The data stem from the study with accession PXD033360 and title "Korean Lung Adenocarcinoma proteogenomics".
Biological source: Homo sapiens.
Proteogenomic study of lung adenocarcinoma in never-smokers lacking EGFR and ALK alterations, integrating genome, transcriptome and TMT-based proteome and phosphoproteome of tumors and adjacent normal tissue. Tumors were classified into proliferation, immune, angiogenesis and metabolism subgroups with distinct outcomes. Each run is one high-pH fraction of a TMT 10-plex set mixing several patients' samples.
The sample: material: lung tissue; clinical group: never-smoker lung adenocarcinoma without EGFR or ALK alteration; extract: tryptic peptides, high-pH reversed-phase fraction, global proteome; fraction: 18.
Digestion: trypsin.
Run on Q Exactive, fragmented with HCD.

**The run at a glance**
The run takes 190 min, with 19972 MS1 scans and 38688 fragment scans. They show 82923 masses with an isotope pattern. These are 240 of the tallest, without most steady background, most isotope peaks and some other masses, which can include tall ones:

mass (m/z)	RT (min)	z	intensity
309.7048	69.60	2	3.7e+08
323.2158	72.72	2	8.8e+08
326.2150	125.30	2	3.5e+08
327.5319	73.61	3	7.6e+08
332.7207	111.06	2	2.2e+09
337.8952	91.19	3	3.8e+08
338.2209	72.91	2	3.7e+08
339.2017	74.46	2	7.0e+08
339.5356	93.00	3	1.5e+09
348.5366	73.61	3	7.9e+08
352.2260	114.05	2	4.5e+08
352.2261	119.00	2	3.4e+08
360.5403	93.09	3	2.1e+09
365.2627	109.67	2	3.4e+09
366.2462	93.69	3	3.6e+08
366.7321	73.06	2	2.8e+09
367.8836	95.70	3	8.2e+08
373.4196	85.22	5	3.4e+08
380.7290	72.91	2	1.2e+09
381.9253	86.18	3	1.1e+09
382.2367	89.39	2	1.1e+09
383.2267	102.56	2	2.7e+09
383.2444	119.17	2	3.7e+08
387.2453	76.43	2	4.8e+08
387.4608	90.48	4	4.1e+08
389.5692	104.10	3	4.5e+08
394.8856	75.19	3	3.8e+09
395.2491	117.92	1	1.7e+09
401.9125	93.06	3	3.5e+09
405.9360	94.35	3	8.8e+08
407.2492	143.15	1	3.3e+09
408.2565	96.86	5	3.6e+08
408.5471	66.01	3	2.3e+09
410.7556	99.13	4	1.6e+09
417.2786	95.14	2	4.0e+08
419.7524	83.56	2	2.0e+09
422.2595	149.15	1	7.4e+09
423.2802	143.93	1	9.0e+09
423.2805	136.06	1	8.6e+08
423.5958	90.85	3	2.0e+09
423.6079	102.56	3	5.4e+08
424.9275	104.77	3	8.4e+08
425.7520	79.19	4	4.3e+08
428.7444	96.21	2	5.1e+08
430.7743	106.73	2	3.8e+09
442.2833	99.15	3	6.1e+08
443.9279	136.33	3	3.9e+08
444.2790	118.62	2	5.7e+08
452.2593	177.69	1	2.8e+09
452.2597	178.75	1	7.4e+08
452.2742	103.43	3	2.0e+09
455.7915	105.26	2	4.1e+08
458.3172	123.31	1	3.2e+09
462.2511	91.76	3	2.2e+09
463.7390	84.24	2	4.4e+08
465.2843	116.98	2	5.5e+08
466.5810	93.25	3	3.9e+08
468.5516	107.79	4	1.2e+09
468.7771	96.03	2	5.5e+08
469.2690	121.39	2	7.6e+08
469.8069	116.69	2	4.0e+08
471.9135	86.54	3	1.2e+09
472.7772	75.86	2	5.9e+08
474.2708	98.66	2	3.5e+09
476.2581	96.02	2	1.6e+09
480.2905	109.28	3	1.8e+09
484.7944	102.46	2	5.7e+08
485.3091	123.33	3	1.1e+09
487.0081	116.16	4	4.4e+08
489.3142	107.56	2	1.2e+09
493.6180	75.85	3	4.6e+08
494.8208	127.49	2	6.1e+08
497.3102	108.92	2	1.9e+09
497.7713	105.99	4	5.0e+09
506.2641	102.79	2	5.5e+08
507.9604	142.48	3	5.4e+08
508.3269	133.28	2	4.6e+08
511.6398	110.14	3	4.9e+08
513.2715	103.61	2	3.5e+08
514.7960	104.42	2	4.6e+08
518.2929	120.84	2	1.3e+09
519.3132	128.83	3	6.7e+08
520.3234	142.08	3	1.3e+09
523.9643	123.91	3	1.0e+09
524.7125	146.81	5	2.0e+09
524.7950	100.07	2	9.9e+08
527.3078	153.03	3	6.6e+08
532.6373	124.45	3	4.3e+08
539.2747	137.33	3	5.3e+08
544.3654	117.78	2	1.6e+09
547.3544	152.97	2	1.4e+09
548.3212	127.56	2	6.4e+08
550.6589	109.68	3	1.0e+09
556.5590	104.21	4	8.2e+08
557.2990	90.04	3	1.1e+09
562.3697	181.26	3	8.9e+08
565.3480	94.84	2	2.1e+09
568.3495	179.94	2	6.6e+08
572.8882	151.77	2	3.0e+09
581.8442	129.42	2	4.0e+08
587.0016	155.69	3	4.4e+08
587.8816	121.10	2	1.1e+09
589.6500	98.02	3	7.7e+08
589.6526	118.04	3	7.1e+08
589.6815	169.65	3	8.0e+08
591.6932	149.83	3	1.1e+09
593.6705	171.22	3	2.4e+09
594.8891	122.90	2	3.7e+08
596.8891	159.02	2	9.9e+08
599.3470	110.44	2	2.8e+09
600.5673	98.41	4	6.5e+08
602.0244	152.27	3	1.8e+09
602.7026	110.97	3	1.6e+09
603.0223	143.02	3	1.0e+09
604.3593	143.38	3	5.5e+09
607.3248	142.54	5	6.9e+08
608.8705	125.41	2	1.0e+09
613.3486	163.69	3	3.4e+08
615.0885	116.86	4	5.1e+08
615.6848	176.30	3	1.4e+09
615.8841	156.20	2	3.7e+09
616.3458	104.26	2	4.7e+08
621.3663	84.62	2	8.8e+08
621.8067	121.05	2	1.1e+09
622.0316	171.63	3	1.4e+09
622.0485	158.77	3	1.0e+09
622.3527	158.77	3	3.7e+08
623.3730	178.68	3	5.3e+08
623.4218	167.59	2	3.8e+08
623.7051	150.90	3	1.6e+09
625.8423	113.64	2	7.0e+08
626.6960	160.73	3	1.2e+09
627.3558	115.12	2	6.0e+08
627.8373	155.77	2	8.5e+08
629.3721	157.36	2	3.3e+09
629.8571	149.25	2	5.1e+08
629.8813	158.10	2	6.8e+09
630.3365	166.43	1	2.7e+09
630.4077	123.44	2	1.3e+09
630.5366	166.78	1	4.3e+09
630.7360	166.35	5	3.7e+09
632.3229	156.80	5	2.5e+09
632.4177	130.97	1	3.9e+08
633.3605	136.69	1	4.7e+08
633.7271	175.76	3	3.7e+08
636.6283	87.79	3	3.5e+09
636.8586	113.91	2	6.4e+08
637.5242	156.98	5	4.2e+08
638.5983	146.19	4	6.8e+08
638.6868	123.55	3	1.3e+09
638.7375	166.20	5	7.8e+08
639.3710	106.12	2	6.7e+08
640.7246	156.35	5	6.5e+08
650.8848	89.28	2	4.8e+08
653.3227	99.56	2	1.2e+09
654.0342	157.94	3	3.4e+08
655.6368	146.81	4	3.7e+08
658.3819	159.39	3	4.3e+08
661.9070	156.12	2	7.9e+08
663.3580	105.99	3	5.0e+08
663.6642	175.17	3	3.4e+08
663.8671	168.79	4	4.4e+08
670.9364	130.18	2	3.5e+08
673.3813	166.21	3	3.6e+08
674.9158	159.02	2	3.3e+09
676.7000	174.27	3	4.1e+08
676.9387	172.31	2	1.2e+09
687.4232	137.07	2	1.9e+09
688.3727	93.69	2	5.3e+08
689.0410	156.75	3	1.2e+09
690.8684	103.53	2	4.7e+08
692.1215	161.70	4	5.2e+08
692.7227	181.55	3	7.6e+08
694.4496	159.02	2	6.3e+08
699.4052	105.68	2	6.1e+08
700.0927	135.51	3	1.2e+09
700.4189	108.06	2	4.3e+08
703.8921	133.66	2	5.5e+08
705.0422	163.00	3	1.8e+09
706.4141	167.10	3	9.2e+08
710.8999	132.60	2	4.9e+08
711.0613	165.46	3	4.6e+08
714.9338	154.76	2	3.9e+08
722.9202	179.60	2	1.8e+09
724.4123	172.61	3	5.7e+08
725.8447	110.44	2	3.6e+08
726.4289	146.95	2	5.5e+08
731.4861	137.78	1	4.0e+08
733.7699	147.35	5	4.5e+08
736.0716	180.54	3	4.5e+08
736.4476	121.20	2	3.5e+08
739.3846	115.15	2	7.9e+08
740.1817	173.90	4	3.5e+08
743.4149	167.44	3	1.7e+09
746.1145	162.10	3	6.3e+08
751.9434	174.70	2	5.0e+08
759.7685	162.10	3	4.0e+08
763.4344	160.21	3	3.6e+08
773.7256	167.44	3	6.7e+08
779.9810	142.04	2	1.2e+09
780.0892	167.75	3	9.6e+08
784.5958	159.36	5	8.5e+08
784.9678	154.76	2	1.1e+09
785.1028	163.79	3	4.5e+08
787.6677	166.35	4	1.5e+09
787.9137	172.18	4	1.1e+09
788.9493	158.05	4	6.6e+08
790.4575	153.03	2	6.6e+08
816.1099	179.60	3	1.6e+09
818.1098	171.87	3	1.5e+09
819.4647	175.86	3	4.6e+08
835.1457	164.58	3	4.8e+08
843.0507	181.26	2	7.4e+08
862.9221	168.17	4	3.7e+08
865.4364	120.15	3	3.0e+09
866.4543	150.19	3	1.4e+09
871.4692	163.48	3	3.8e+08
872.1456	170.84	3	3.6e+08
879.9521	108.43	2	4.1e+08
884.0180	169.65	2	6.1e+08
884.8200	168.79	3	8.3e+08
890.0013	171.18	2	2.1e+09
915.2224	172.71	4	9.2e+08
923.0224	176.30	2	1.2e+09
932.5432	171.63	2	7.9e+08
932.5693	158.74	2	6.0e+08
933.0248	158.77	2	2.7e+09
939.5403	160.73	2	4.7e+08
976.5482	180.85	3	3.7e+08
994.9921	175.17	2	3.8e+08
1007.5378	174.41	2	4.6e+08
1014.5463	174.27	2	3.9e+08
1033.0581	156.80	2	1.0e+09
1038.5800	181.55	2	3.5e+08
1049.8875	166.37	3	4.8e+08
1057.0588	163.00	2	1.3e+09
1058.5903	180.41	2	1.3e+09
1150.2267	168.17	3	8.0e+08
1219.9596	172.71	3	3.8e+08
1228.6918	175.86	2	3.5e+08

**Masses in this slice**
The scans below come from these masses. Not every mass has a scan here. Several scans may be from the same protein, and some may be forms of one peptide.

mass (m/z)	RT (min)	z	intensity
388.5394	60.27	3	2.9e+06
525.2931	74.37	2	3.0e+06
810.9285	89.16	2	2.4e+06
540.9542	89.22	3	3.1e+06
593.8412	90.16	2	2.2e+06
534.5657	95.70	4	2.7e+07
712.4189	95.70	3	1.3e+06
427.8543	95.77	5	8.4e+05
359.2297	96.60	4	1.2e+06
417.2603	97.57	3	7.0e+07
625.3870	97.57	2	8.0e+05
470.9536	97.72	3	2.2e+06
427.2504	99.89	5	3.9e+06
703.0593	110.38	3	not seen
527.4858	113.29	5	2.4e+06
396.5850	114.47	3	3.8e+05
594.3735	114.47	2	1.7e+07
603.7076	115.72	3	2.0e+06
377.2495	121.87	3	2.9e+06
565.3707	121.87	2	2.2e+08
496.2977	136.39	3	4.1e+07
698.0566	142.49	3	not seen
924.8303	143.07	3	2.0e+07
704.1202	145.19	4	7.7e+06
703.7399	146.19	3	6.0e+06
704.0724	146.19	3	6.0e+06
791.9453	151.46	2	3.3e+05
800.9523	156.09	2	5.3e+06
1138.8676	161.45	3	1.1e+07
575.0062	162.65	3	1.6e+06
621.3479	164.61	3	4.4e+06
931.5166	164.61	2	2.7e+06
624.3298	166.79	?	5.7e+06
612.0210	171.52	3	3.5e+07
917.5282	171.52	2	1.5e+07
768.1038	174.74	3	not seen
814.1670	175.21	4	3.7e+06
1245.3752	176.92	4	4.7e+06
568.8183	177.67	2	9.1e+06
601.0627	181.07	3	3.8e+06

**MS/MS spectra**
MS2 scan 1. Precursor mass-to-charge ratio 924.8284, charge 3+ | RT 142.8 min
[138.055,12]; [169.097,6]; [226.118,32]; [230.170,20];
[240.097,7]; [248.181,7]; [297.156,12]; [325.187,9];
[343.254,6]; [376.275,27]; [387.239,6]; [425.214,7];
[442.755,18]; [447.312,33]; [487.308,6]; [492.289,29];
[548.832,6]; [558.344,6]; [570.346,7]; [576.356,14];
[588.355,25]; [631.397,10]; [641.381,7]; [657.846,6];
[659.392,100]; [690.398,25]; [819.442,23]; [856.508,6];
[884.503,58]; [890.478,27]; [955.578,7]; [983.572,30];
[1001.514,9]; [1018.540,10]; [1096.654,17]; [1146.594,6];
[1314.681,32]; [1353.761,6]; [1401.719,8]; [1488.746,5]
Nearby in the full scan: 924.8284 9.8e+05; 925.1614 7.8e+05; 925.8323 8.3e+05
Proposed peptide: (tmt)-LGSTAPQVLSTSSPAQQAENEAK(tmt) (0.99)
Source protein: NSFL1 cofactor p47 (NSFL1C, Q9UNZ2)
Peaks accounted for: internal AP 169.10, internal PQ 226.12, tag ion 230.17, internal APQ 297.16, internal PQV 325.19, b1 343.25, y1 376.28, internal PAQQ 425.21, y2 447.31, b3 487.31, y3-18 558.34, b4-18 570.35, y3 576.36, b4 588.36, a5 631.40, b5-18 641.38, y10(2+) 657.85, b5 659.39, y4 690.40, y5 819.44, a7 856.51, b7 884.50, y6 890.48, a8 955.58, b8 983.57, y7-17 1001.51, y7 1018.54, b9 1096.65, y8 1146.59, y10 1314.68, b12-18 1353.76, y11 1401.72, y12 1488.75

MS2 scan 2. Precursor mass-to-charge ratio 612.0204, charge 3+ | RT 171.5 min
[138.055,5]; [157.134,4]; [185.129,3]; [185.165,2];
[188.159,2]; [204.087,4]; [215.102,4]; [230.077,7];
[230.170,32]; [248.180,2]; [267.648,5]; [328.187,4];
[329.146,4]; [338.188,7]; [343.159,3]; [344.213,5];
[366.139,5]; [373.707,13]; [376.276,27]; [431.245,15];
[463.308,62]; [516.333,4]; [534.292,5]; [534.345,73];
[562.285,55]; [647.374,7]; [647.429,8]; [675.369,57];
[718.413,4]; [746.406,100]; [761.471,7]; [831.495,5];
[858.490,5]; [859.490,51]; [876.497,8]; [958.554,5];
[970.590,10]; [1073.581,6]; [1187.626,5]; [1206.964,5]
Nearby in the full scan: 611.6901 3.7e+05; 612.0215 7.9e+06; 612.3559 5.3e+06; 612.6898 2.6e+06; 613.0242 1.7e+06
Proposed peptide: (tmt)-NSMIALVDNLASK(tmt) (0.99)
Source protein: Unconventional myosin-Id (MYO1D, O94832)
Peaks accounted for: internal IA-28 157.13, internal IA 185.13, internal VD 215.10, internal DN 230.08, tag ion 230.17, internal LVD 328.19, internal VDN 329.15, internal DNL 343.16, b1 344.21, y1 376.28, b2 431.25, y2 463.31, y3-18 516.33, a3 534.29, y3 534.35, b3 562.29, a4 647.37, y4 647.43, b4 675.37, a5 718.41, b5 746.41, y5 761.47, a6 831.50, y6-18 858.49, b6 859.49, y6 876.50, b7 958.55, b8 1073.58, b9 1187.63

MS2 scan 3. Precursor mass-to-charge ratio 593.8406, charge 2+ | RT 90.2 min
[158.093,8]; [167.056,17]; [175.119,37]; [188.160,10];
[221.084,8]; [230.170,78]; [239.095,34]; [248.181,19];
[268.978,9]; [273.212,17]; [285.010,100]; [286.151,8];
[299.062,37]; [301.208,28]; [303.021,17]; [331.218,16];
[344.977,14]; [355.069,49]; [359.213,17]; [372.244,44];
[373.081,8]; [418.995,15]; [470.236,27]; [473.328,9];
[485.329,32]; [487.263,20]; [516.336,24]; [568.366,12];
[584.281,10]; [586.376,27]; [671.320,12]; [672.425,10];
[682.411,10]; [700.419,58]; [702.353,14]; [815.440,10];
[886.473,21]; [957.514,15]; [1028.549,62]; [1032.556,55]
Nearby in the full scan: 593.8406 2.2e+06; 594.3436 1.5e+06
Proposed peptide: (tmt)-AAITNPSQR (0.99)
Source protein: Unconventional myosin-Id (MYO1D, O94832)
Peaks accounted for: y1-17 158.09, y1 175.12, tag ion 230.17, a1 273.21, y2-17 286.15, b1 301.21, b2 372.24, y4-17 470.24, b3 485.33, y4 487.26, b4-18 568.37, y5-17 584.28, b4 586.38, a5 672.43, b5-18 682.41, b5 700.42, y6 702.35, y7 815.44, y8 886.47

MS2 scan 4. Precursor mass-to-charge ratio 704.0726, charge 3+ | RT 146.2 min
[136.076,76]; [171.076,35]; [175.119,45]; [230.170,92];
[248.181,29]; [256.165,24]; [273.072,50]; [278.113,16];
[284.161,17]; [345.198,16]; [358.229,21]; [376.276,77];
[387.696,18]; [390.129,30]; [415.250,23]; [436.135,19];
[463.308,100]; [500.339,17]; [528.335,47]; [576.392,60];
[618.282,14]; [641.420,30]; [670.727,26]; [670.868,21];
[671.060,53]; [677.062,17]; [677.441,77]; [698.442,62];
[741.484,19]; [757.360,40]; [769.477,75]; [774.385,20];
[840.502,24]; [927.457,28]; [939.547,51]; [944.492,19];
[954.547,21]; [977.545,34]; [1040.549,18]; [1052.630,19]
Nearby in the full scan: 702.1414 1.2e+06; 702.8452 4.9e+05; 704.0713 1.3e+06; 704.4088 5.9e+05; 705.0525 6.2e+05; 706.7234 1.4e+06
Proposed peptide: (tmt)-QILGGMDLLLVHRQMR at M+1 (0.90)
Source protein: Exonuclease mut-7 homolog (EXD3, Q8N9H8)
Peaks accounted for: y1 175.12, tag ion 230.17, b1 358.23, b4 641.42, b5 698.44, y8 1052.63

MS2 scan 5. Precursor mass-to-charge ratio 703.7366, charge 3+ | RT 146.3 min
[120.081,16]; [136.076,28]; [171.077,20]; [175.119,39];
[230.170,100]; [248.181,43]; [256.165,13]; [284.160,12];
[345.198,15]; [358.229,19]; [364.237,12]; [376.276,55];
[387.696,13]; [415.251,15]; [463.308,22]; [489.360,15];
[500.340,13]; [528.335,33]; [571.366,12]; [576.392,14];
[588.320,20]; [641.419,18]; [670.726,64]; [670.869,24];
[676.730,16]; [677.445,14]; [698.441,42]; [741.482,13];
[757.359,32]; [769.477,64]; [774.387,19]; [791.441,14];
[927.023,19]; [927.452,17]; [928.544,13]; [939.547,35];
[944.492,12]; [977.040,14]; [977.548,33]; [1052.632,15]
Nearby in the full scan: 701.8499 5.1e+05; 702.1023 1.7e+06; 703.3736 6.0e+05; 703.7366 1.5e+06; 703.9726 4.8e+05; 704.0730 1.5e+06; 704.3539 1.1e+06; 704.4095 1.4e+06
Proposed peptide: (tmt)-QILGGMDLLLVHRQMR (0.85)
Source protein: Exonuclease mut-7 homolog (EXD3, Q8N9H8)
Peaks accounted for: y1 175.12, tag ion 230.17, b1 358.23, b4 641.42, b5 698.44

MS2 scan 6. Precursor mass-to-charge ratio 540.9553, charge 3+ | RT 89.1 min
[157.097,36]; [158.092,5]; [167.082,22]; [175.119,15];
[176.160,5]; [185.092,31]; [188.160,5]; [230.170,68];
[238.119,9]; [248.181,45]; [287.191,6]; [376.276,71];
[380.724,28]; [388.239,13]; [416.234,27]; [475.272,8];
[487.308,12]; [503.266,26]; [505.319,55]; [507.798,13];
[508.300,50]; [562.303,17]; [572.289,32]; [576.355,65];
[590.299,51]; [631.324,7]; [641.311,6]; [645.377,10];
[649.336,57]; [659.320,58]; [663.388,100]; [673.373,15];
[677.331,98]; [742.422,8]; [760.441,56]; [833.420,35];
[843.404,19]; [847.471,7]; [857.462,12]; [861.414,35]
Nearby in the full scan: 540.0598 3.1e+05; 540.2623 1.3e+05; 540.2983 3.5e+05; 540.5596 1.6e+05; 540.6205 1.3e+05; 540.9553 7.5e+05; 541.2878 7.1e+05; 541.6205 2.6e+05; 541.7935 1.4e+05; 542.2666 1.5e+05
Proposed peptide: (tmt)-GESSSPSPSAEK(tmt) (0.99)
Source protein: Protein ITPRID2 (ITPRID2, P28290)
Peaks accounted for: internal SP-28 157.10, internal SP-18 167.08, internal SP 185.09, tag ion 230.17, b1 287.19, y1 376.28, y5(2+) 380.72, a2 388.24, b2 416.23, a3 475.27, y2-18 487.31, b3 503.27, y2 505.32, a4 562.30, b4-18 572.29, y3 576.36, b4 590.30, y4-18 645.38, a5 649.34, b5-18 659.32, y4 663.39, b5 677.33, y5-18 742.42, y5 760.44, a7 833.42, b7-18 843.40, y6 847.47, b7 861.41

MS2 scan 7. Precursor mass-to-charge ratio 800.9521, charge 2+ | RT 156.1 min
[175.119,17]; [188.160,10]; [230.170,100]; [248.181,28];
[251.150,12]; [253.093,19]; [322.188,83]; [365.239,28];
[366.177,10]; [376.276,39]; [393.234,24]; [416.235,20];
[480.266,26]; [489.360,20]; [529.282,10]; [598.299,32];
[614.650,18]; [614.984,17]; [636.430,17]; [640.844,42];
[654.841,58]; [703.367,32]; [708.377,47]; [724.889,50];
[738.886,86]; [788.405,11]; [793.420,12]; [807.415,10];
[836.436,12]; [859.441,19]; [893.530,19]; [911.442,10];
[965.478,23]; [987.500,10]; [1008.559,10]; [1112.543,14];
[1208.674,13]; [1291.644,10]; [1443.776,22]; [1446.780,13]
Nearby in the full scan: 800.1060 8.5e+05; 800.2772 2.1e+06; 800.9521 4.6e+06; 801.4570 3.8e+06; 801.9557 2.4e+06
Proposed peptide: (tmt)-YSIDQEFLK(tmt) (0.99)
Source protein: Neurolysin, mitochondrial (NLN, Q9BYT8)
Peaks accounted for: tag ion 230.17, a1 365.24, y1 376.28, b1 393.23, b2 480.27, y2 489.36, y3 636.43, b4 708.38, b5 836.44, y5 893.53, b6 965.48, y6 1008.56, b7 1112.54, y8 1208.67

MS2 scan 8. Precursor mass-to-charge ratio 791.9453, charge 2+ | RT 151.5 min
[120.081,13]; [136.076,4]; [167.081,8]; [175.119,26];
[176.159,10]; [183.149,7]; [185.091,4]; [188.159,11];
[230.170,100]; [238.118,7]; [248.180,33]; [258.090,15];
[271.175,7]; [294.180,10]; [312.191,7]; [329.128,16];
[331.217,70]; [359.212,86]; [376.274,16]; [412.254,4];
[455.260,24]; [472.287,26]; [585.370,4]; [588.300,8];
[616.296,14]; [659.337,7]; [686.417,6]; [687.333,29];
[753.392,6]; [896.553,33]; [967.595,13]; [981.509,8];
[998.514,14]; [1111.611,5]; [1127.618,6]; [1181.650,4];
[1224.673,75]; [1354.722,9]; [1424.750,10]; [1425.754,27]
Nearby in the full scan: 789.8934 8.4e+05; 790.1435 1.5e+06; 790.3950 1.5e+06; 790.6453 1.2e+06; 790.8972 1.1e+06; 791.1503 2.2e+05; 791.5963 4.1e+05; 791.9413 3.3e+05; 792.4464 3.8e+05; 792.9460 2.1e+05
Proposed peptide: (tmt)-EPC(cam)APLTIPSIR (0.99)
Source protein: Protein ITPRID2 (ITPRID2, P28290)
Peaks accounted for: internal PS-18 167.08, y1 175.12, internal PS 185.09, tag ion 230.17, internal PC(cam) 258.09, y2-17 271.18, internal PLT-18 294.18, internal PLT 312.19, internal PC(cam)A 329.13, a1 331.22, b1 359.21, y4-17 455.26, y4 472.29, y5 585.37, a3 588.30, b3 616.30, a4 659.34, y6 686.42, b4 687.33, y8 896.55, y9 967.60, b7 998.51, y10 1127.62, y11 1224.67

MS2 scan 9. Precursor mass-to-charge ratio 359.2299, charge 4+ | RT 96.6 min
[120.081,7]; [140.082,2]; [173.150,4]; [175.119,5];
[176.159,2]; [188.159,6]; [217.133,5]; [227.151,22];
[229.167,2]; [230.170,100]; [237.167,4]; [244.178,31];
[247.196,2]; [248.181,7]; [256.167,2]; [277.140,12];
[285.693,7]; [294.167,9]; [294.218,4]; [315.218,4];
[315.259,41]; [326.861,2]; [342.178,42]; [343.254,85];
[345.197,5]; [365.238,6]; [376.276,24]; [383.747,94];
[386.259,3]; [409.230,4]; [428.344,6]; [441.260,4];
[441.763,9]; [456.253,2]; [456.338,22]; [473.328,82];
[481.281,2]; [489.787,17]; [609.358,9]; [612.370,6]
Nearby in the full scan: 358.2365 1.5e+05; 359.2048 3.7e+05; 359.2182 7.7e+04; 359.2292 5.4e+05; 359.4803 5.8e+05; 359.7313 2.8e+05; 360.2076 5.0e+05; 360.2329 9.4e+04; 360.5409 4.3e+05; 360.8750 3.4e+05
Proposed peptide: (tmt)-LIPDHRPK(tmt) (0.99)
Source protein: tRNA-queuosine alpha-mannosyltransferase (GTDC1, Q4AE62)
Peaks accounted for: tag ion 230.17, y2(2+) 237.17, y4(3+) 256.17, internal HR 294.17, y3(2+) 315.22, a1 315.26, y6(3+) 326.86, b1 343.25, y1 376.28, y4(2+) 383.75, a2 428.34, y5(2+) 441.26, b2 456.34, y2 473.33, y6(2+) 489.79

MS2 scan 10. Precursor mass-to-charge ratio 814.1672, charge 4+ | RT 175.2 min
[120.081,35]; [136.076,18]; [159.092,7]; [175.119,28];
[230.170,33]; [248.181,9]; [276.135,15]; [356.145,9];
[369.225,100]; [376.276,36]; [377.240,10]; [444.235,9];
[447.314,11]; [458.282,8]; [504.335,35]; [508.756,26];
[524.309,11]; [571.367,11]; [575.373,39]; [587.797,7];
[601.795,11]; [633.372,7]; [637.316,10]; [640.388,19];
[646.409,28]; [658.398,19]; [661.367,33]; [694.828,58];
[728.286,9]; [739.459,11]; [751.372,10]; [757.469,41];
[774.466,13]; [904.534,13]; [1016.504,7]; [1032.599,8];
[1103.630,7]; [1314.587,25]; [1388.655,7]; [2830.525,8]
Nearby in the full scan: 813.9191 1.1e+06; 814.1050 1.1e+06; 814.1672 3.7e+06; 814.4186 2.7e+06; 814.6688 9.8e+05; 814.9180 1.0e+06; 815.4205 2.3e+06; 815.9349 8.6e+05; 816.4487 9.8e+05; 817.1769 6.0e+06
Proposed peptide: (tmt)-DLLSVFQAYQLPADDYTSLM(ox)PVGDPPR (0.90)
Source protein: Epithelial splicing regulatory protein 2 (ESRP2, Q9H6T0)
Peaks accounted for: immonium F 120.08, immonium Y 136.08, y1 175.12, tag ion 230.17, y3 369.23, b2 458.28, b3 571.37, b4-18 640.39, b4 658.40, b5-18 739.46, b5 757.47, b6 904.53, b7 1032.60, b8 1103.63

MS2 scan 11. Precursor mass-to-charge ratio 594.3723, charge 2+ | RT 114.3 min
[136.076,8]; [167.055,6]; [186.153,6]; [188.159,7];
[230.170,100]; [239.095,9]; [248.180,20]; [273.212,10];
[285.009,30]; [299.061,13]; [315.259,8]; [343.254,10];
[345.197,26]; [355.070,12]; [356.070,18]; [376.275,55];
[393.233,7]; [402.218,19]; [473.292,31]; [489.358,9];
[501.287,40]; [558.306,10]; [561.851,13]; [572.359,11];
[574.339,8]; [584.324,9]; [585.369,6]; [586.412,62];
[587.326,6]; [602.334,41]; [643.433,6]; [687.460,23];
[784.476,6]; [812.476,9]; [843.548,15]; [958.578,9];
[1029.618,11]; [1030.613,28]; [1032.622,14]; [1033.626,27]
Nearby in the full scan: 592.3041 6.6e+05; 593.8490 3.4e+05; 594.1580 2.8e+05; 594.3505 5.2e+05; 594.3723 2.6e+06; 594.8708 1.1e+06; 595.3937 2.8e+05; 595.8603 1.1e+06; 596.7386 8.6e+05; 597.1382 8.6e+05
Proposed peptide: (tmt)-DGVTPIK(tmt) (0.99)
Source protein: Caspase-7 (CASP7, P55210)
Peaks accounted for: tag ion 230.17, b1 345.20, y1 376.28, b2 402.22, a3 473.29, y2 489.36, b3 501.29, a4 574.34, b4-18 584.32, parent-18(2+) 585.37, y3 586.41, b4 602.33, y4 687.46, a6 784.48, b6 812.48, y6 843.55

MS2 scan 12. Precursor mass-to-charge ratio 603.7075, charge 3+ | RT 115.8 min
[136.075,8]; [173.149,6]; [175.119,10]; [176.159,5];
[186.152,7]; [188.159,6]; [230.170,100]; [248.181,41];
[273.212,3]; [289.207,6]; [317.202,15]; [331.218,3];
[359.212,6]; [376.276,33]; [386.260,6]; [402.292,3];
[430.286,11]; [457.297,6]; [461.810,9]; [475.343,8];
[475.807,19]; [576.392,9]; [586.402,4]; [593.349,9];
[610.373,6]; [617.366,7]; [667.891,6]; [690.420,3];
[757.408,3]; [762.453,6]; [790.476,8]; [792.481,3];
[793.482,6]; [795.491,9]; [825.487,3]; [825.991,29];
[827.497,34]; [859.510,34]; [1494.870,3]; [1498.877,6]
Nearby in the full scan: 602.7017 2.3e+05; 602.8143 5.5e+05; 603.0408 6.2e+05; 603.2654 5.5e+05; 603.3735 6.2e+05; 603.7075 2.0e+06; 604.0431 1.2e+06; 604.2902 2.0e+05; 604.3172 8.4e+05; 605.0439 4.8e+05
Proposed peptide: (tmt)-SIYK(tmt)PGQ(deam)TVK(tmt) (0.95)
Source protein: Alpha-2-macroglobulin (A2M, P01023)
Peaks accounted for: immonium Y 136.08, tag ion 230.17, a1 289.21, b1 317.20, y1 376.28, a2 402.29, b2 430.29, y2 475.34, b4(2+) 475.81, y3 576.39, b3 593.35, b7(2+) 617.37, b8(2+) 667.89, y8(2+) 690.42, y5 762.45, y6 859.51

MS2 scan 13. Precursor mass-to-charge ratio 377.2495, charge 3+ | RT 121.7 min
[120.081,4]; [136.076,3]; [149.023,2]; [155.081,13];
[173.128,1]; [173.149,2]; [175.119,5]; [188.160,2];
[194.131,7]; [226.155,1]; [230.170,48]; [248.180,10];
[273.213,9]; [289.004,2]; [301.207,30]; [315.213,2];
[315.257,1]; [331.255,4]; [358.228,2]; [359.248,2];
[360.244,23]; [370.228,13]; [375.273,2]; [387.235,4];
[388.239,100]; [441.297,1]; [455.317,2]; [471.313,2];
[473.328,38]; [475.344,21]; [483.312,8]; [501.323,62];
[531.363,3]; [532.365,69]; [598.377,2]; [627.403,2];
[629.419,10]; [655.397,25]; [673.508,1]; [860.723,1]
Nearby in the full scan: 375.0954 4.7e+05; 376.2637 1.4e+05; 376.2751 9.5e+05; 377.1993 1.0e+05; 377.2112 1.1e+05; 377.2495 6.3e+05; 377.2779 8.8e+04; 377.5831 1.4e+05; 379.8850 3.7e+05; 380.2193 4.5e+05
Proposed peptide: (tmt)-ASLPGVK(tmt) (0.99)
Source protein: Elongation factor 1-beta (EEF1B2, P24534)
Peaks accounted for: internal PG 155.08, tag ion 230.17, a1 273.21, b1 301.21, y4(2+) 315.21, y1-17 359.25, a2 360.24, b2-18 370.23, b2 388.24, a3 473.33, y2 475.34, b3-18 483.31, b3 501.32, y3 532.37, b4 598.38, a5 627.40, y4 629.42, b5 655.40

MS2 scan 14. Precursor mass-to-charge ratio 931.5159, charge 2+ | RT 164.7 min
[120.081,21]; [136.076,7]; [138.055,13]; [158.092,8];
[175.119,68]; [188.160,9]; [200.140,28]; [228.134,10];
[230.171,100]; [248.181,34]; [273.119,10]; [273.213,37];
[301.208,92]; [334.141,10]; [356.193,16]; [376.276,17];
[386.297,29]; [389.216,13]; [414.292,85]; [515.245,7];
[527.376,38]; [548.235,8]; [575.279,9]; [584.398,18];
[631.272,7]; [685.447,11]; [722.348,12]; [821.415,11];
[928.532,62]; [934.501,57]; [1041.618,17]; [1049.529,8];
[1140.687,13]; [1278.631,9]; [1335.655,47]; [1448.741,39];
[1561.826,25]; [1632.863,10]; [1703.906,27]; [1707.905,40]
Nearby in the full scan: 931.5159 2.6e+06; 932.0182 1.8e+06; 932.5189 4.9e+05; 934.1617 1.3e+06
Proposed peptide: (tmt)-AIIGTQDIVFGEVDR (0.99)
Source protein: NADH dehydrogenase [ubiquinone] iron-sulfur protein 2, mitochondrial (NDUFS2, O75306)
Peaks accounted for: immonium F 120.08, y1-17 158.09, y1 175.12, tag ion 230.17, y2-17 273.12, a1 273.21, b1 301.21, internal FGE 334.14, a2 386.30, y3 389.22, b2 414.29, b3 527.38, y5 575.28, b4 584.40, b5 685.45, y6 722.35, y7 821.42, b7 928.53, y8 934.50, b8 1041.62, y9 1049.53, b9 1140.69, y11 1278.63, y12 1335.66, y13 1448.74, y14 1561.83

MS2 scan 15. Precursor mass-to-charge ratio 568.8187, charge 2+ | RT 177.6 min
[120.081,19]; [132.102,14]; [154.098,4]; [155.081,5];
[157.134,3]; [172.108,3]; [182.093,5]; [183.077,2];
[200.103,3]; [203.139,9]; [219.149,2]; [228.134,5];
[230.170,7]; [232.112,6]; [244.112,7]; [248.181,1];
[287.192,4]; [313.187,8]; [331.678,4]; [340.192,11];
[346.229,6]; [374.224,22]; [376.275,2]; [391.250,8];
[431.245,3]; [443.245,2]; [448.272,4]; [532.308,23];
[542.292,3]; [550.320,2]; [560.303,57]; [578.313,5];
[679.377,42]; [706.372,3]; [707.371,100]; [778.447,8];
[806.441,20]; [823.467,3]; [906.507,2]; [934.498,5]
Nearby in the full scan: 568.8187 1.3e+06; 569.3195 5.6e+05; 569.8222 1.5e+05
Proposed peptide: (tmt)-GSWFVQAL (0.99)
Source protein: Caspase-7 (CASP7, P55210)
Peaks accounted for: immonium F 120.08, y1 132.10, internal QA-28 172.11, internal QA 200.10, y2 203.14, internal VQ 228.13, tag ion 230.17, b1 287.19, y3-18 313.19, a2 346.23, b2 374.22, a3 532.31, b3-18 542.29, b3 560.30, a4 679.38, b4 707.37, a5 778.45, b5 806.44, a6 906.51, b6 934.50

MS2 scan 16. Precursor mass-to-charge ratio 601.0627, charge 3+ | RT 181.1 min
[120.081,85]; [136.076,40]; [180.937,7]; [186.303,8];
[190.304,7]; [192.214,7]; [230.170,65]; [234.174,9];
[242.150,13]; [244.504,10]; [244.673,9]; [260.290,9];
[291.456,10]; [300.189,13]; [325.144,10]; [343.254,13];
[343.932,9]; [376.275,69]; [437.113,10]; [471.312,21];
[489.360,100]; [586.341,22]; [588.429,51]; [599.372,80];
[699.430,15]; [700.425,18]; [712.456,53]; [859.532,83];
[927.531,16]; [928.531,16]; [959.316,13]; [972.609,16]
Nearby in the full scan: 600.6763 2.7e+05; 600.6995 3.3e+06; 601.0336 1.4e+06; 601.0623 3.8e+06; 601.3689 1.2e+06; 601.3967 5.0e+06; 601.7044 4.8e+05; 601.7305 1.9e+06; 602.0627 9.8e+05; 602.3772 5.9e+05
Proposed peptide: (tmt)-LQQLFIQLVLK(tmt) (0.99)
Source protein: Unconventional myosin-Id (MYO1D, O94832)
Peaks accounted for: immonium F 120.08, tag ion 230.17, internal QL 242.15, b1 343.25, y1 376.28, b2 471.31, y2 489.36, y3 588.43, b3 599.37, b4 712.46, b5 859.53, b6 972.61

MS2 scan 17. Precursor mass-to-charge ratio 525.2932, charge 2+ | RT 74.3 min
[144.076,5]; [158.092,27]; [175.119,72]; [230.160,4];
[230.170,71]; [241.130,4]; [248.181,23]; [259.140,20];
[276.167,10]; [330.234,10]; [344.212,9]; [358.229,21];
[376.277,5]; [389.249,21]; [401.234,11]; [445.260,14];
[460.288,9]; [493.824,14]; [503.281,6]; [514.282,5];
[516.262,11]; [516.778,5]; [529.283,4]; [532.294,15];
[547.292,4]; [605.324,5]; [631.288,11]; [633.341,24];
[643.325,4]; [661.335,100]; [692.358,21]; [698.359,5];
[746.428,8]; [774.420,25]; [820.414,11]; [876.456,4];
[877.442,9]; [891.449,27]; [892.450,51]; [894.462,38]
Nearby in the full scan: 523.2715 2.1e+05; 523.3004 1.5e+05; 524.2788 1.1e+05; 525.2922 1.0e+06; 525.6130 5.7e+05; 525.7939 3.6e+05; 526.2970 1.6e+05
Proposed peptide: (tmt)-QSSEITR (0.99)
Source protein: Alpha-2-macroglobulin (A2M, P01023)
Peaks accounted for: y1-17 158.09, y1 175.12, tag ion 230.17, y2-17 259.14, y2 276.17, a1 330.23, b1 358.23, y3 389.25, b2 445.26, b3-18 514.28, parent-17(2+) 516.78, b3 532.29, y5 605.32, a4 633.34, b4-18 643.33, b4 661.34, y6 692.36, a5 746.43, b5 774.42

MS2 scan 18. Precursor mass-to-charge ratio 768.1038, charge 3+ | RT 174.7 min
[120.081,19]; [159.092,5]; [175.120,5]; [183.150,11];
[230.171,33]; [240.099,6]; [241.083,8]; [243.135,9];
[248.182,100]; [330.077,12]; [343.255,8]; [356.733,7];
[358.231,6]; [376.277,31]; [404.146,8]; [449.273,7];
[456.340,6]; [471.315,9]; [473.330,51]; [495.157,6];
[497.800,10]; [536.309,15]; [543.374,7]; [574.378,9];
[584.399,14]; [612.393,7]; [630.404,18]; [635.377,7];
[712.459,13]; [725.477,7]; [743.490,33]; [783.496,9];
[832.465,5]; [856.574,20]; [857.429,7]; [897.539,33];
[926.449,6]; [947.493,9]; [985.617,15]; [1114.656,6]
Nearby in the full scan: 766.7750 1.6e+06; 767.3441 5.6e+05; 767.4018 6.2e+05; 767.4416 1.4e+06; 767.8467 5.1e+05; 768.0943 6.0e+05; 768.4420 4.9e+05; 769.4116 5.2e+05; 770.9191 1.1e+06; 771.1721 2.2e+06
Proposed peptide: (tmt)-LLSSILEEQLDEETPK(tmt) (0.90)
Source protein: Sacsin (SACS, Q9NZJ4)
Peaks accounted for: tag ion 230.17, b1 343.26, y1 376.28, b2 456.34, y2 473.33, b3 543.37, y3 574.38, b4-18 612.39, b4 630.40, b5-18 725.48, b5 743.49, y5 832.47, b6 856.57, y6 947.49, b7 985.62, b8 1114.66

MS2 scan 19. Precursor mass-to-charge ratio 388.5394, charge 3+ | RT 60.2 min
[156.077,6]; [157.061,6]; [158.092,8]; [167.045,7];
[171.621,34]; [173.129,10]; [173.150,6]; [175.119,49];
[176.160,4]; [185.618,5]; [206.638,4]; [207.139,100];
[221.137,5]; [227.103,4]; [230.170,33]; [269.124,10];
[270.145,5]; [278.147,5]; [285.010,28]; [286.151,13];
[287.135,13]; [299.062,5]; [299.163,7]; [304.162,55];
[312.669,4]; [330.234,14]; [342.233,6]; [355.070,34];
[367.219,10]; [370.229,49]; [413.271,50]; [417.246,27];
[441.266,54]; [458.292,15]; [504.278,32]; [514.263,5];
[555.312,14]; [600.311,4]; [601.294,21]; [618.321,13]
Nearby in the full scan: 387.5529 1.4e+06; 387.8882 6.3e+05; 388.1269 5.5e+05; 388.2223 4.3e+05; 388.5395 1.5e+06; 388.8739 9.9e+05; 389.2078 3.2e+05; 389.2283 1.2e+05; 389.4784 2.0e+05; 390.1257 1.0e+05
Proposed peptide: unknown

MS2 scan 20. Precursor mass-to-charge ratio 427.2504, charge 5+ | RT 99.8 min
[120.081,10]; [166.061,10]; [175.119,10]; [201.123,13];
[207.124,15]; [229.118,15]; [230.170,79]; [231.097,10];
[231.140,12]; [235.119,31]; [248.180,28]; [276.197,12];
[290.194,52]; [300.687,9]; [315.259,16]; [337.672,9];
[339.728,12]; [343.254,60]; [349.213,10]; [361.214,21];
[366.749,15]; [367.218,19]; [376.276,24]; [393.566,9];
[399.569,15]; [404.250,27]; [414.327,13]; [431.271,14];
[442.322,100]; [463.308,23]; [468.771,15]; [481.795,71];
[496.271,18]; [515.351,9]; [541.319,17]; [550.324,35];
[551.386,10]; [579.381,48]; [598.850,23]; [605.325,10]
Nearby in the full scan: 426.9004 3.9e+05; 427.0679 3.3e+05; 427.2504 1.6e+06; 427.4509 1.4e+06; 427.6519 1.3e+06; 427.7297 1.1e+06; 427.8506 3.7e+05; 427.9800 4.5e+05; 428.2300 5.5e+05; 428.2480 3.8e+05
Proposed peptide: (tmt)-LVHVEEPHTETVRK(tmt) (0.99)
Source protein: Alpha-2-macroglobulin (A2M, P01023)
Peaks accounted for: internal TV 201.12, internal PH-28 207.12, internal VE 229.12, tag ion 230.17, internal TE 231.10, internal PH 235.12, b3(2+) 290.19, a1 315.26, b4(2+) 339.73, b1 343.25, y4(2+) 366.75, y7(3+) 367.22, y1 376.28, y8(3+) 399.57, b5(2+) 404.25, a2 414.33, y5(2+) 431.27, b2 442.32, b6(2+) 468.77, y6(2+) 481.80, y2-17 515.35, y7-18(2+) 541.32, y7(2+) 550.32, a3 551.39, b3 579.38, y8(2+) 598.85

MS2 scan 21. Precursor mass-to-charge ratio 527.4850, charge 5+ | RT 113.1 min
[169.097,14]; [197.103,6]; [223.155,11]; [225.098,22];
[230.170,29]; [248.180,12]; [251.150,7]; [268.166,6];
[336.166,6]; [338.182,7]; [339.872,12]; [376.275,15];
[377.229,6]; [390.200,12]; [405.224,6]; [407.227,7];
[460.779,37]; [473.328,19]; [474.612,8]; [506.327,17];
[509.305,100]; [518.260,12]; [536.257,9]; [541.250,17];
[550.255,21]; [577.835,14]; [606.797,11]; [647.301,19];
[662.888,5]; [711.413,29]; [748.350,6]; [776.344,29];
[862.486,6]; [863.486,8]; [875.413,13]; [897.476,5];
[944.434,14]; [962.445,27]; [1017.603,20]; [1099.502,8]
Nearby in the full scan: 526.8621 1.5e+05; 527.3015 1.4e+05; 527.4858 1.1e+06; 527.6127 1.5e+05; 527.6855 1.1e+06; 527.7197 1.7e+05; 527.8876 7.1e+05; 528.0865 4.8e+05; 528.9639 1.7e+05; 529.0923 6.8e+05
Proposed peptide: (tmt)-C(cam)QEEVSHIPAVHPGSFRPK(tmt) (0.99)
Source protein: HLA class II histocompatibility antigen gamma chain (CD74, P04233)
Peaks accounted for: internal PA 169.10, internal SH-28 197.10, internal HI-28 223.16, internal SH 225.10, tag ion 230.17, internal HI 251.15, internal PAV 268.17, internal SHI 338.18, y7(3+) 339.87, y1 376.28, b1 390.20, internal PAVH 405.22, y6(2+) 460.78, y2 473.33, y11(3+) 474.61, y7(2+) 509.31, b2 518.26, b7-18(2+) 541.25, b7(2+) 550.26, y8(2+) 577.84, b8(2+) 606.80, b3 647.30, y10(2+) 662.89, y11(2+) 711.41, a4 748.35, b4 776.34, b5 875.41, b6-18 944.43, b6 962.45, y7 1017.60, b7 1099.50

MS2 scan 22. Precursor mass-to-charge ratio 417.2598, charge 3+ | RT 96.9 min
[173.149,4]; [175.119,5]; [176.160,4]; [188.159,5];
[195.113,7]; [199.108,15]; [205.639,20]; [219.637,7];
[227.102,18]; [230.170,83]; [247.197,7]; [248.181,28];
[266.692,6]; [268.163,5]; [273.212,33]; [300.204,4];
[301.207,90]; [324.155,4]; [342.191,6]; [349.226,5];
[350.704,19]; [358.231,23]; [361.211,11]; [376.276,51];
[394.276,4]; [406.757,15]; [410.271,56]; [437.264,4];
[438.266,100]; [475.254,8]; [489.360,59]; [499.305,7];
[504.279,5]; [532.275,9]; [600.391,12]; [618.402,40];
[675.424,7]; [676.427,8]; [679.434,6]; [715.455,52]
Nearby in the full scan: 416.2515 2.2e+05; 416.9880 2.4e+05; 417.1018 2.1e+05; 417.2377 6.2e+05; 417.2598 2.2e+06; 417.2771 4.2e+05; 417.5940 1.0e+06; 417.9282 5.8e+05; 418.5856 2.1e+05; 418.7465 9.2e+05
Proposed peptide: (tmt)-AHPPELK(tmt) (0.99)
Source protein: Putative small nuclear ribonucleoprotein G-like protein 15 (SNRPGP15, A8MWD9) (or a close relative)
Peaks accounted for: internal PP 195.11, internal PE-28 199.11, b2(2+) 219.64, internal PE 227.10, tag ion 230.17, b3(2+) 268.16, a1 273.21, b1 301.21, internal PPE 324.16, y4-18(2+) 349.23, y4(2+) 358.23, y1 376.28, y5(2+) 406.76, a2 410.27, b2 438.27, y2 489.36, y3-18 600.39, y3 618.40, y4 715.46

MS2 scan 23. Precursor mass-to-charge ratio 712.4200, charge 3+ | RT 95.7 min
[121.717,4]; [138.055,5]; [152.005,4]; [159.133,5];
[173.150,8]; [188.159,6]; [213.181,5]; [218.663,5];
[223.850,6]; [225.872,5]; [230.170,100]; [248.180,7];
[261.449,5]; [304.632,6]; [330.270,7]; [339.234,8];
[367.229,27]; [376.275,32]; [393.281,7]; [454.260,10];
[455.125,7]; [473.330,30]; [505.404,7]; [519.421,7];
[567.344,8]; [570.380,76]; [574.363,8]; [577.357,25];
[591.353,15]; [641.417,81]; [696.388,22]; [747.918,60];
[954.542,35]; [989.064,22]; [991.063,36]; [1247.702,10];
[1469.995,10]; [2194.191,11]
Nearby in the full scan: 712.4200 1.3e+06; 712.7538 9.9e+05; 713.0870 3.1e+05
Proposed peptide: (tmt)-HSLEQK(tmt)PTDAPPK(tmt) (0.99)
Source protein: HLA class II histocompatibility antigen gamma chain (CD74, P04233)
Peaks accounted for: tag ion 230.17, a1 339.23, b1 367.23, y1 376.28, b2 454.26, y2 473.33, b3 567.34, y3 570.38, b6(2+) 591.35, y4 641.42, b4 696.39, b9(2+) 747.92, y7 954.54

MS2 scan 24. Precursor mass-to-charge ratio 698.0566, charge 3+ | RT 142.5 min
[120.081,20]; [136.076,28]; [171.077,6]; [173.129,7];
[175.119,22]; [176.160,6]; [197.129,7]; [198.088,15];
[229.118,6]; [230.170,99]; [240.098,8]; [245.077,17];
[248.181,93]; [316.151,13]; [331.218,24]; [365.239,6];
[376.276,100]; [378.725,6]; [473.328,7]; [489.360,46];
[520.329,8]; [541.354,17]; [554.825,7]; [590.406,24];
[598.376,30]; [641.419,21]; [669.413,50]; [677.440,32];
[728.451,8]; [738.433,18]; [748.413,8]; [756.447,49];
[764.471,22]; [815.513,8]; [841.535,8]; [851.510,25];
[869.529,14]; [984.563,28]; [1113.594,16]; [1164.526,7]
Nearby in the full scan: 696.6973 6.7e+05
Proposed peptide: (tmt)-TPLGASLDEQSSSTLK(tmt) (0.99)
Source protein: Protein ITPRID2 (ITPRID2, P28290)
Peaks accounted for: internal LD 229.12, tag ion 230.17, internal DE 245.08, internal SLD 316.15, b1 331.22, y1 376.28, y2 489.36, b3 541.35, y3 590.41, b4 598.38, a5 641.42, b5 669.41, y4 677.44, a6 728.45, b6-18 738.43, b6 756.45, y5 764.47, a7 841.54, y6 851.51, b7 869.53, b8 984.56, b9 1113.59

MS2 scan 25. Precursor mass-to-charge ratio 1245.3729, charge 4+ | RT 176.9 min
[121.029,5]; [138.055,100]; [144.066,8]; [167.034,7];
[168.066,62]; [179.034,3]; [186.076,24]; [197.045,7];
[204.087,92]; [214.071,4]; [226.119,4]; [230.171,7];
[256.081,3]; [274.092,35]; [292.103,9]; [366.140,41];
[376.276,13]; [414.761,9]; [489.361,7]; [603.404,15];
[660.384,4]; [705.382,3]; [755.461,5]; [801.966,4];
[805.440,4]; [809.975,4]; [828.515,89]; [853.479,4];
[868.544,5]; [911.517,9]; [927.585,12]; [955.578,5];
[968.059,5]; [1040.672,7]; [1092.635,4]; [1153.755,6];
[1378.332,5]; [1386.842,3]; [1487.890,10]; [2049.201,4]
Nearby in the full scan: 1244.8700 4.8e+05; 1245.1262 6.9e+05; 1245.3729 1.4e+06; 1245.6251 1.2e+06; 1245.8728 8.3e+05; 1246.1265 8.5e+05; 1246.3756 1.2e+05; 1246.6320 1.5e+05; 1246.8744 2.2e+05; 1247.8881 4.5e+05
Proposed peptide: no peptide assigned

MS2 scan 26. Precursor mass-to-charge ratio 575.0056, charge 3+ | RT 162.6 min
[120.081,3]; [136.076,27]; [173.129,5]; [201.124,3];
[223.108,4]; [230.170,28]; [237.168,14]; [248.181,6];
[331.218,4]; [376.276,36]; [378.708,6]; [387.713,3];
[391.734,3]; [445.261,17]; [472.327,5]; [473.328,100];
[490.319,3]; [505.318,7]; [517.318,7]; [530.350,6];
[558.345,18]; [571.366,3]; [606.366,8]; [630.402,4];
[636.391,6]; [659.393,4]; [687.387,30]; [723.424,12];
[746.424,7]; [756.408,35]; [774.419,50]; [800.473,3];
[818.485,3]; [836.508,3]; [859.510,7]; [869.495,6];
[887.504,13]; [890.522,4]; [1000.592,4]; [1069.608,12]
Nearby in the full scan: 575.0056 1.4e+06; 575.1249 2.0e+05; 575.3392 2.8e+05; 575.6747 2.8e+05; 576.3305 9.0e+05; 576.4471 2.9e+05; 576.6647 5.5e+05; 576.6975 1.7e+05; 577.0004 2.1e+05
Proposed peptide: (tmt)-TNLESILSYPK(tmt) (0.99)
Source protein: Plasma protease C1 inhibitor (SERPING1, P05155)
Peaks accounted for: immonium Y 136.08, internal SI-28 173.13, internal SI 201.12, tag ion 230.17, y2(2+) 237.17, b1 331.22, y1 376.28, b2 445.26, y2 473.33, a3 530.35, b3 558.35, y3 636.39, a4 659.39, b4 687.39, y4 723.42, a5 746.42, b5-18 756.41, b5 774.42, y5 836.51, a6 859.51, b6-18 869.50, b6 887.50, b7 1000.59, b8-18 1069.61
Likely interfering peptide: (tmt)-SISITSALLTEK(tmt) (3+, m/z 574.35): y2 505.32, b3 517.32, y3 606.37, b4 630.40, b6 818.49

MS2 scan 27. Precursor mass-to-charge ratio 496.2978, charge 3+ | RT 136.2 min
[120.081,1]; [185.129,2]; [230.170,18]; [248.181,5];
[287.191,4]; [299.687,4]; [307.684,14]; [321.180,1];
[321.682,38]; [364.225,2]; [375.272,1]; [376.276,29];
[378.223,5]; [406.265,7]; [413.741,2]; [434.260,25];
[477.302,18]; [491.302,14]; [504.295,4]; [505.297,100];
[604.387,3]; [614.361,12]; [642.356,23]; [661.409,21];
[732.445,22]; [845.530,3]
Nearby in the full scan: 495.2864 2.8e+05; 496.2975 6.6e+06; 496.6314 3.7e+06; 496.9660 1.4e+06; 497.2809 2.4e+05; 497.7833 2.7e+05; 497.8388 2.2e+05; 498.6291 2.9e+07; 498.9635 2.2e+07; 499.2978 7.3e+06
Proposed peptide: (tmt)-GFAHLAGLDK(tmt) (0.99)
Source protein: NADH dehydrogenase [ubiquinone] iron-sulfur protein 2, mitochondrial (NDUFS2, O75306)
Peaks accounted for: immonium F 120.08, internal LA 185.13, tag ion 230.17, b1 287.19, b4(2+) 321.68, y1 376.28, b5(2+) 378.22, a2 406.27, b6(2+) 413.74, b2 434.26, a3 477.30, y2 491.30, b3 505.30, y3 604.39, a4 614.36, b4 642.36, y4 661.41, y5 732.45, y6 845.53

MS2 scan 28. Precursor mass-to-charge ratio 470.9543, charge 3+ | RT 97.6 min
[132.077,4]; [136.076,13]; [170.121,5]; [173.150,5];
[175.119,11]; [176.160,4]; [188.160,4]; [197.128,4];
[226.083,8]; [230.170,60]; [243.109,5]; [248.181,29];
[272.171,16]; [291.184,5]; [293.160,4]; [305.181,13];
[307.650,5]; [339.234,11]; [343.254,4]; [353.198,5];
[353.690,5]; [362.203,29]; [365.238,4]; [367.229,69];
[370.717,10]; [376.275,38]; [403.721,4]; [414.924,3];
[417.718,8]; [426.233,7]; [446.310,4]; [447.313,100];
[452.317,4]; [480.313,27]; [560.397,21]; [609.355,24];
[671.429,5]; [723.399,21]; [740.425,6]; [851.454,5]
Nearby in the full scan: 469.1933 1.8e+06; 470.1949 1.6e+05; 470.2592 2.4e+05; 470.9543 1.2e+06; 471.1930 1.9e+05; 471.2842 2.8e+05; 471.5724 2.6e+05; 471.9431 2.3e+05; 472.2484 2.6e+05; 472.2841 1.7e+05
Proposed peptide: (tmt)-HLENQIAK(tmt) (0.99)
Source protein: RB1-inducible coiled-coil protein 1 (RB1CC1, Q8TDY2)
Peaks accounted for: tag ion 230.17, internal NQ 243.11, b3(2+) 305.18, a1 339.23, b4-18(2+) 353.20, b4-17(2+) 353.69, b4(2+) 362.20, b1 367.23, y1 376.28, b5-17(2+) 417.72, b5(2+) 426.23, y2 447.31, a2 452.32, b2 480.31, y3 560.40, b3 609.36, y4-17 671.43, b4 723.40, b5 851.45

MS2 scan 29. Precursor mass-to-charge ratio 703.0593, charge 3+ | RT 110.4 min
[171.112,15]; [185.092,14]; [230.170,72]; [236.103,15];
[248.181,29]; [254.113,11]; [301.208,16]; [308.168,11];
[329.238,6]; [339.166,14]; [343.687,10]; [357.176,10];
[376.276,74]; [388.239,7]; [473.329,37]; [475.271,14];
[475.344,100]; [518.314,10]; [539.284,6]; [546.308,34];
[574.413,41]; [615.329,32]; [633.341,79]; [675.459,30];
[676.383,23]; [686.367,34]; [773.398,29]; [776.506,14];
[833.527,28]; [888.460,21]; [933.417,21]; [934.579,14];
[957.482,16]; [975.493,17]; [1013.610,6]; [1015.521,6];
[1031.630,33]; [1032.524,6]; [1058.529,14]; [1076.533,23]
Proposed peptide: (tmt)-ASSASAPSSTPTGTTVVK(tmt) (0.99)
Source protein: Nuclear factor related to kappa-B-binding protein (NFRKB, Q6P4R8)
Peaks accounted for: internal PS 185.09, tag ion 230.17, b1 301.21, internal TPTG 357.18, y1 376.28, b2 388.24, b3 475.27, y2 475.34, a4 518.31, b4 546.31, y3 574.41, b5-18 615.33, b5 633.34, y4 675.46, b6-18 686.37, y5 776.51, y6 833.53, b8 888.46, y7 934.58, b9-18 957.48, b9 975.49, y8-18 1013.61, y8 1031.63, b10-18 1058.53, b10 1076.53

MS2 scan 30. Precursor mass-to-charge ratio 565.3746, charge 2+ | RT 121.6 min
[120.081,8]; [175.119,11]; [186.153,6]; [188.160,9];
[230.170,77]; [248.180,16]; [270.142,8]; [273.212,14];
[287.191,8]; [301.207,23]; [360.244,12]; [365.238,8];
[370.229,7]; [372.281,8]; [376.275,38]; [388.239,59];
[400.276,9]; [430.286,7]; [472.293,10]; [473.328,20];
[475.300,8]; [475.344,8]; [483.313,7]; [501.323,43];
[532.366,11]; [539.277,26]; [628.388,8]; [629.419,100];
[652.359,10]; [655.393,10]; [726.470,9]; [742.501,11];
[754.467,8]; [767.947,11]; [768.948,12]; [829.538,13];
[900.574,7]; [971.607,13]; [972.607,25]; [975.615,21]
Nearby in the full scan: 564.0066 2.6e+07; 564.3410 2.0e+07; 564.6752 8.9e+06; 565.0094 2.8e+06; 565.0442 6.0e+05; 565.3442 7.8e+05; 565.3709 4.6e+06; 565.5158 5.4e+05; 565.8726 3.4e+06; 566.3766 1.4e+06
Same neutral mass as scan 13, in a different charge state and at about the same time. Shared peaks include scan 13's b1, b2, b3, b5, y2, y3 and y4.
Proposed peptide: (tmt)-ASLPGVK(tmt) (0.90)
Source protein: Elongation factor 1-beta (EEF1B2, P24534)
Peaks accounted for: tag ion 230.17, a1 273.21, b1 301.21, a2 360.24, b2-18 370.23, y1 376.28, b2 388.24, a3 473.33, y2 475.34, b3-18 483.31, b3 501.32, y3 532.37, y4 629.42, b5 655.39, a6 726.47, y5 742.50, b6 754.47, y6 829.54

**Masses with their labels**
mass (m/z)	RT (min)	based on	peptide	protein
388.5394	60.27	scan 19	not assigned	-
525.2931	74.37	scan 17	(tmt)-QSSEITR	A2M
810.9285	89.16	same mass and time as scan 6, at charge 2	(tmt)-GESSSPSPSAEK(tmt)	ITPRID2
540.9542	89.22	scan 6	(tmt)-GESSSPSPSAEK(tmt)	ITPRID2
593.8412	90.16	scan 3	(tmt)-AAITNPSQR	MYO1D
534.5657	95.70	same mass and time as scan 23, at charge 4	(tmt)-HSLEQK(tmt)PTDAPPK(tmt)	CD74
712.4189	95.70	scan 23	(tmt)-HSLEQK(tmt)PTDAPPK(tmt)	CD74
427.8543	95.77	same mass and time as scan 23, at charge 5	(tmt)-HSLEQK(tmt)PTDAPPK(tmt)	CD74
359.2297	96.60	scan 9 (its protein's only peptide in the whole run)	(tmt)-LIPDHRPK(tmt)	GTDC1 (rests on one peptide)
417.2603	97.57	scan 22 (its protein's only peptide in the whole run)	(tmt)-AHPPELK(tmt)	SNRPGP15 (or a close relative) (rests on one peptide)
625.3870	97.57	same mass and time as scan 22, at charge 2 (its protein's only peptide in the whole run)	(tmt)-AHPPELK(tmt)	SNRPGP15 (or a close relative) (rests on one peptide)
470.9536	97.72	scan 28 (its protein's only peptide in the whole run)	(tmt)-HLENQIAK(tmt)	RB1CC1 (rests on one peptide)
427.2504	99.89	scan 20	(tmt)-LVHVEEPHTETVRK(tmt)	A2M
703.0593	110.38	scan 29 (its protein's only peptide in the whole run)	(tmt)-ASSASAPSSTPTGTTVVK(tmt)	NFRKB (rests on one peptide)
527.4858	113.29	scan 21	(tmt)-C(cam)QEEVSHIPAVHPGSFRPK(tmt)	CD74
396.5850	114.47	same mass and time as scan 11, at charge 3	(tmt)-DGVTPIK(tmt)	CASP7
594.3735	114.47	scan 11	(tmt)-DGVTPIK(tmt)	CASP7
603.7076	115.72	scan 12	(tmt)-SIYK(tmt)PGQ(deam)TVK(tmt)	A2M
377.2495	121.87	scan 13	(tmt)-ASLPGVK(tmt)	EEF1B2
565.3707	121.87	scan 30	(tmt)-ASLPGVK(tmt)	EEF1B2
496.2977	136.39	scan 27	(tmt)-GFAHLAGLDK(tmt)	NDUFS2
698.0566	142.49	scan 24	(tmt)-TPLGASLDEQSSSTLK(tmt)	ITPRID2
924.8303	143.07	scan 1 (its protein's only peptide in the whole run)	(tmt)-LGSTAPQVLSTSSPAQQAENEAK(tmt)	NSFL1C (rests on one peptide)
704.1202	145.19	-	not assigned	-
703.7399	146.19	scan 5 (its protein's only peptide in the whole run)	(tmt)-QILGGMDLLLVHRQMR	EXD3 (rests on one peptide)
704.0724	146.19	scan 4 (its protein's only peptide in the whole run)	(tmt)-QILGGMDLLLVHRQMR at M+1	EXD3 (rests on one peptide)
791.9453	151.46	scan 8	(tmt)-EPC(cam)APLTIPSIR	ITPRID2
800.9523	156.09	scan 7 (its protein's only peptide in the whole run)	(tmt)-YSIDQEFLK(tmt)	NLN (rests on one peptide)
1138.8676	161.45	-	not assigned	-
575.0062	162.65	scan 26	(tmt)-TNLESILSYPK(tmt)	SERPING1
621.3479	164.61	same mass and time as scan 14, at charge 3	(tmt)-AIIGTQDIVFGEVDR	NDUFS2
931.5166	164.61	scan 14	(tmt)-AIIGTQDIVFGEVDR	NDUFS2
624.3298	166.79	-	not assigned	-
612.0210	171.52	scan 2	(tmt)-NSMIALVDNLASK(tmt)	MYO1D
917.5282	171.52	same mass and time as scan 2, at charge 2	(tmt)-NSMIALVDNLASK(tmt)	MYO1D
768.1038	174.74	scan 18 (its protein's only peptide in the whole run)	(tmt)-LLSSILEEQLDEETPK(tmt)	SACS (rests on one peptide)
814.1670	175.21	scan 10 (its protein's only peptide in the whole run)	(tmt)-DLLSVFQAYQLPADDYTSLM(ox)PVGDPPR	ESRP2 (rests on one peptide)
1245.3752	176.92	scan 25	not assigned	-
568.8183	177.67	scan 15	(tmt)-GSWFVQAL	CASP7
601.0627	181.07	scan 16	(tmt)-LQQLFIQLVLK(tmt)	MYO1D

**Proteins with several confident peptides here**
- Scans 2, 3 and 16: 3 peptides of Unconventional myosin-Id (MYO1D, O94832). These scans cover residues 120-128, 407-417 and 570-582 of its 1006 residues.
- Scans 6, 8 and 24: 3 peptides of Protein ITPRID2 (ITPRID2, P28290). These scans cover residues 87-102, 312-323 and 446-457 of its 1259 residues.
- Scans 11 and 15: 2 peptides of Caspase-7 (CASP7, P55210). These scans cover residues 154-160 and 238-245 of its 303 residues.
- Scans 12, 17 and 20: 3 peptides of Alpha-2-macroglobulin (A2M, P01023). These scans cover residues 136-145, 339-345 and 720-733 of its 1474 residues.
- Scans 14 and 27: 2 peptides of NADH dehydrogenase [ubiquinone] iron-sulfur protein 2, mitochondrial (NDUFS2, O75306). These scans cover residues 428-437 and 449-463 of its 463 residues.
- Scans 21 and 23: 2 peptides of HLA class II histocompatibility antigen gamma chain (CD74, P04233). These scans cover residues 196-208 and 213-231 of its 296 residues.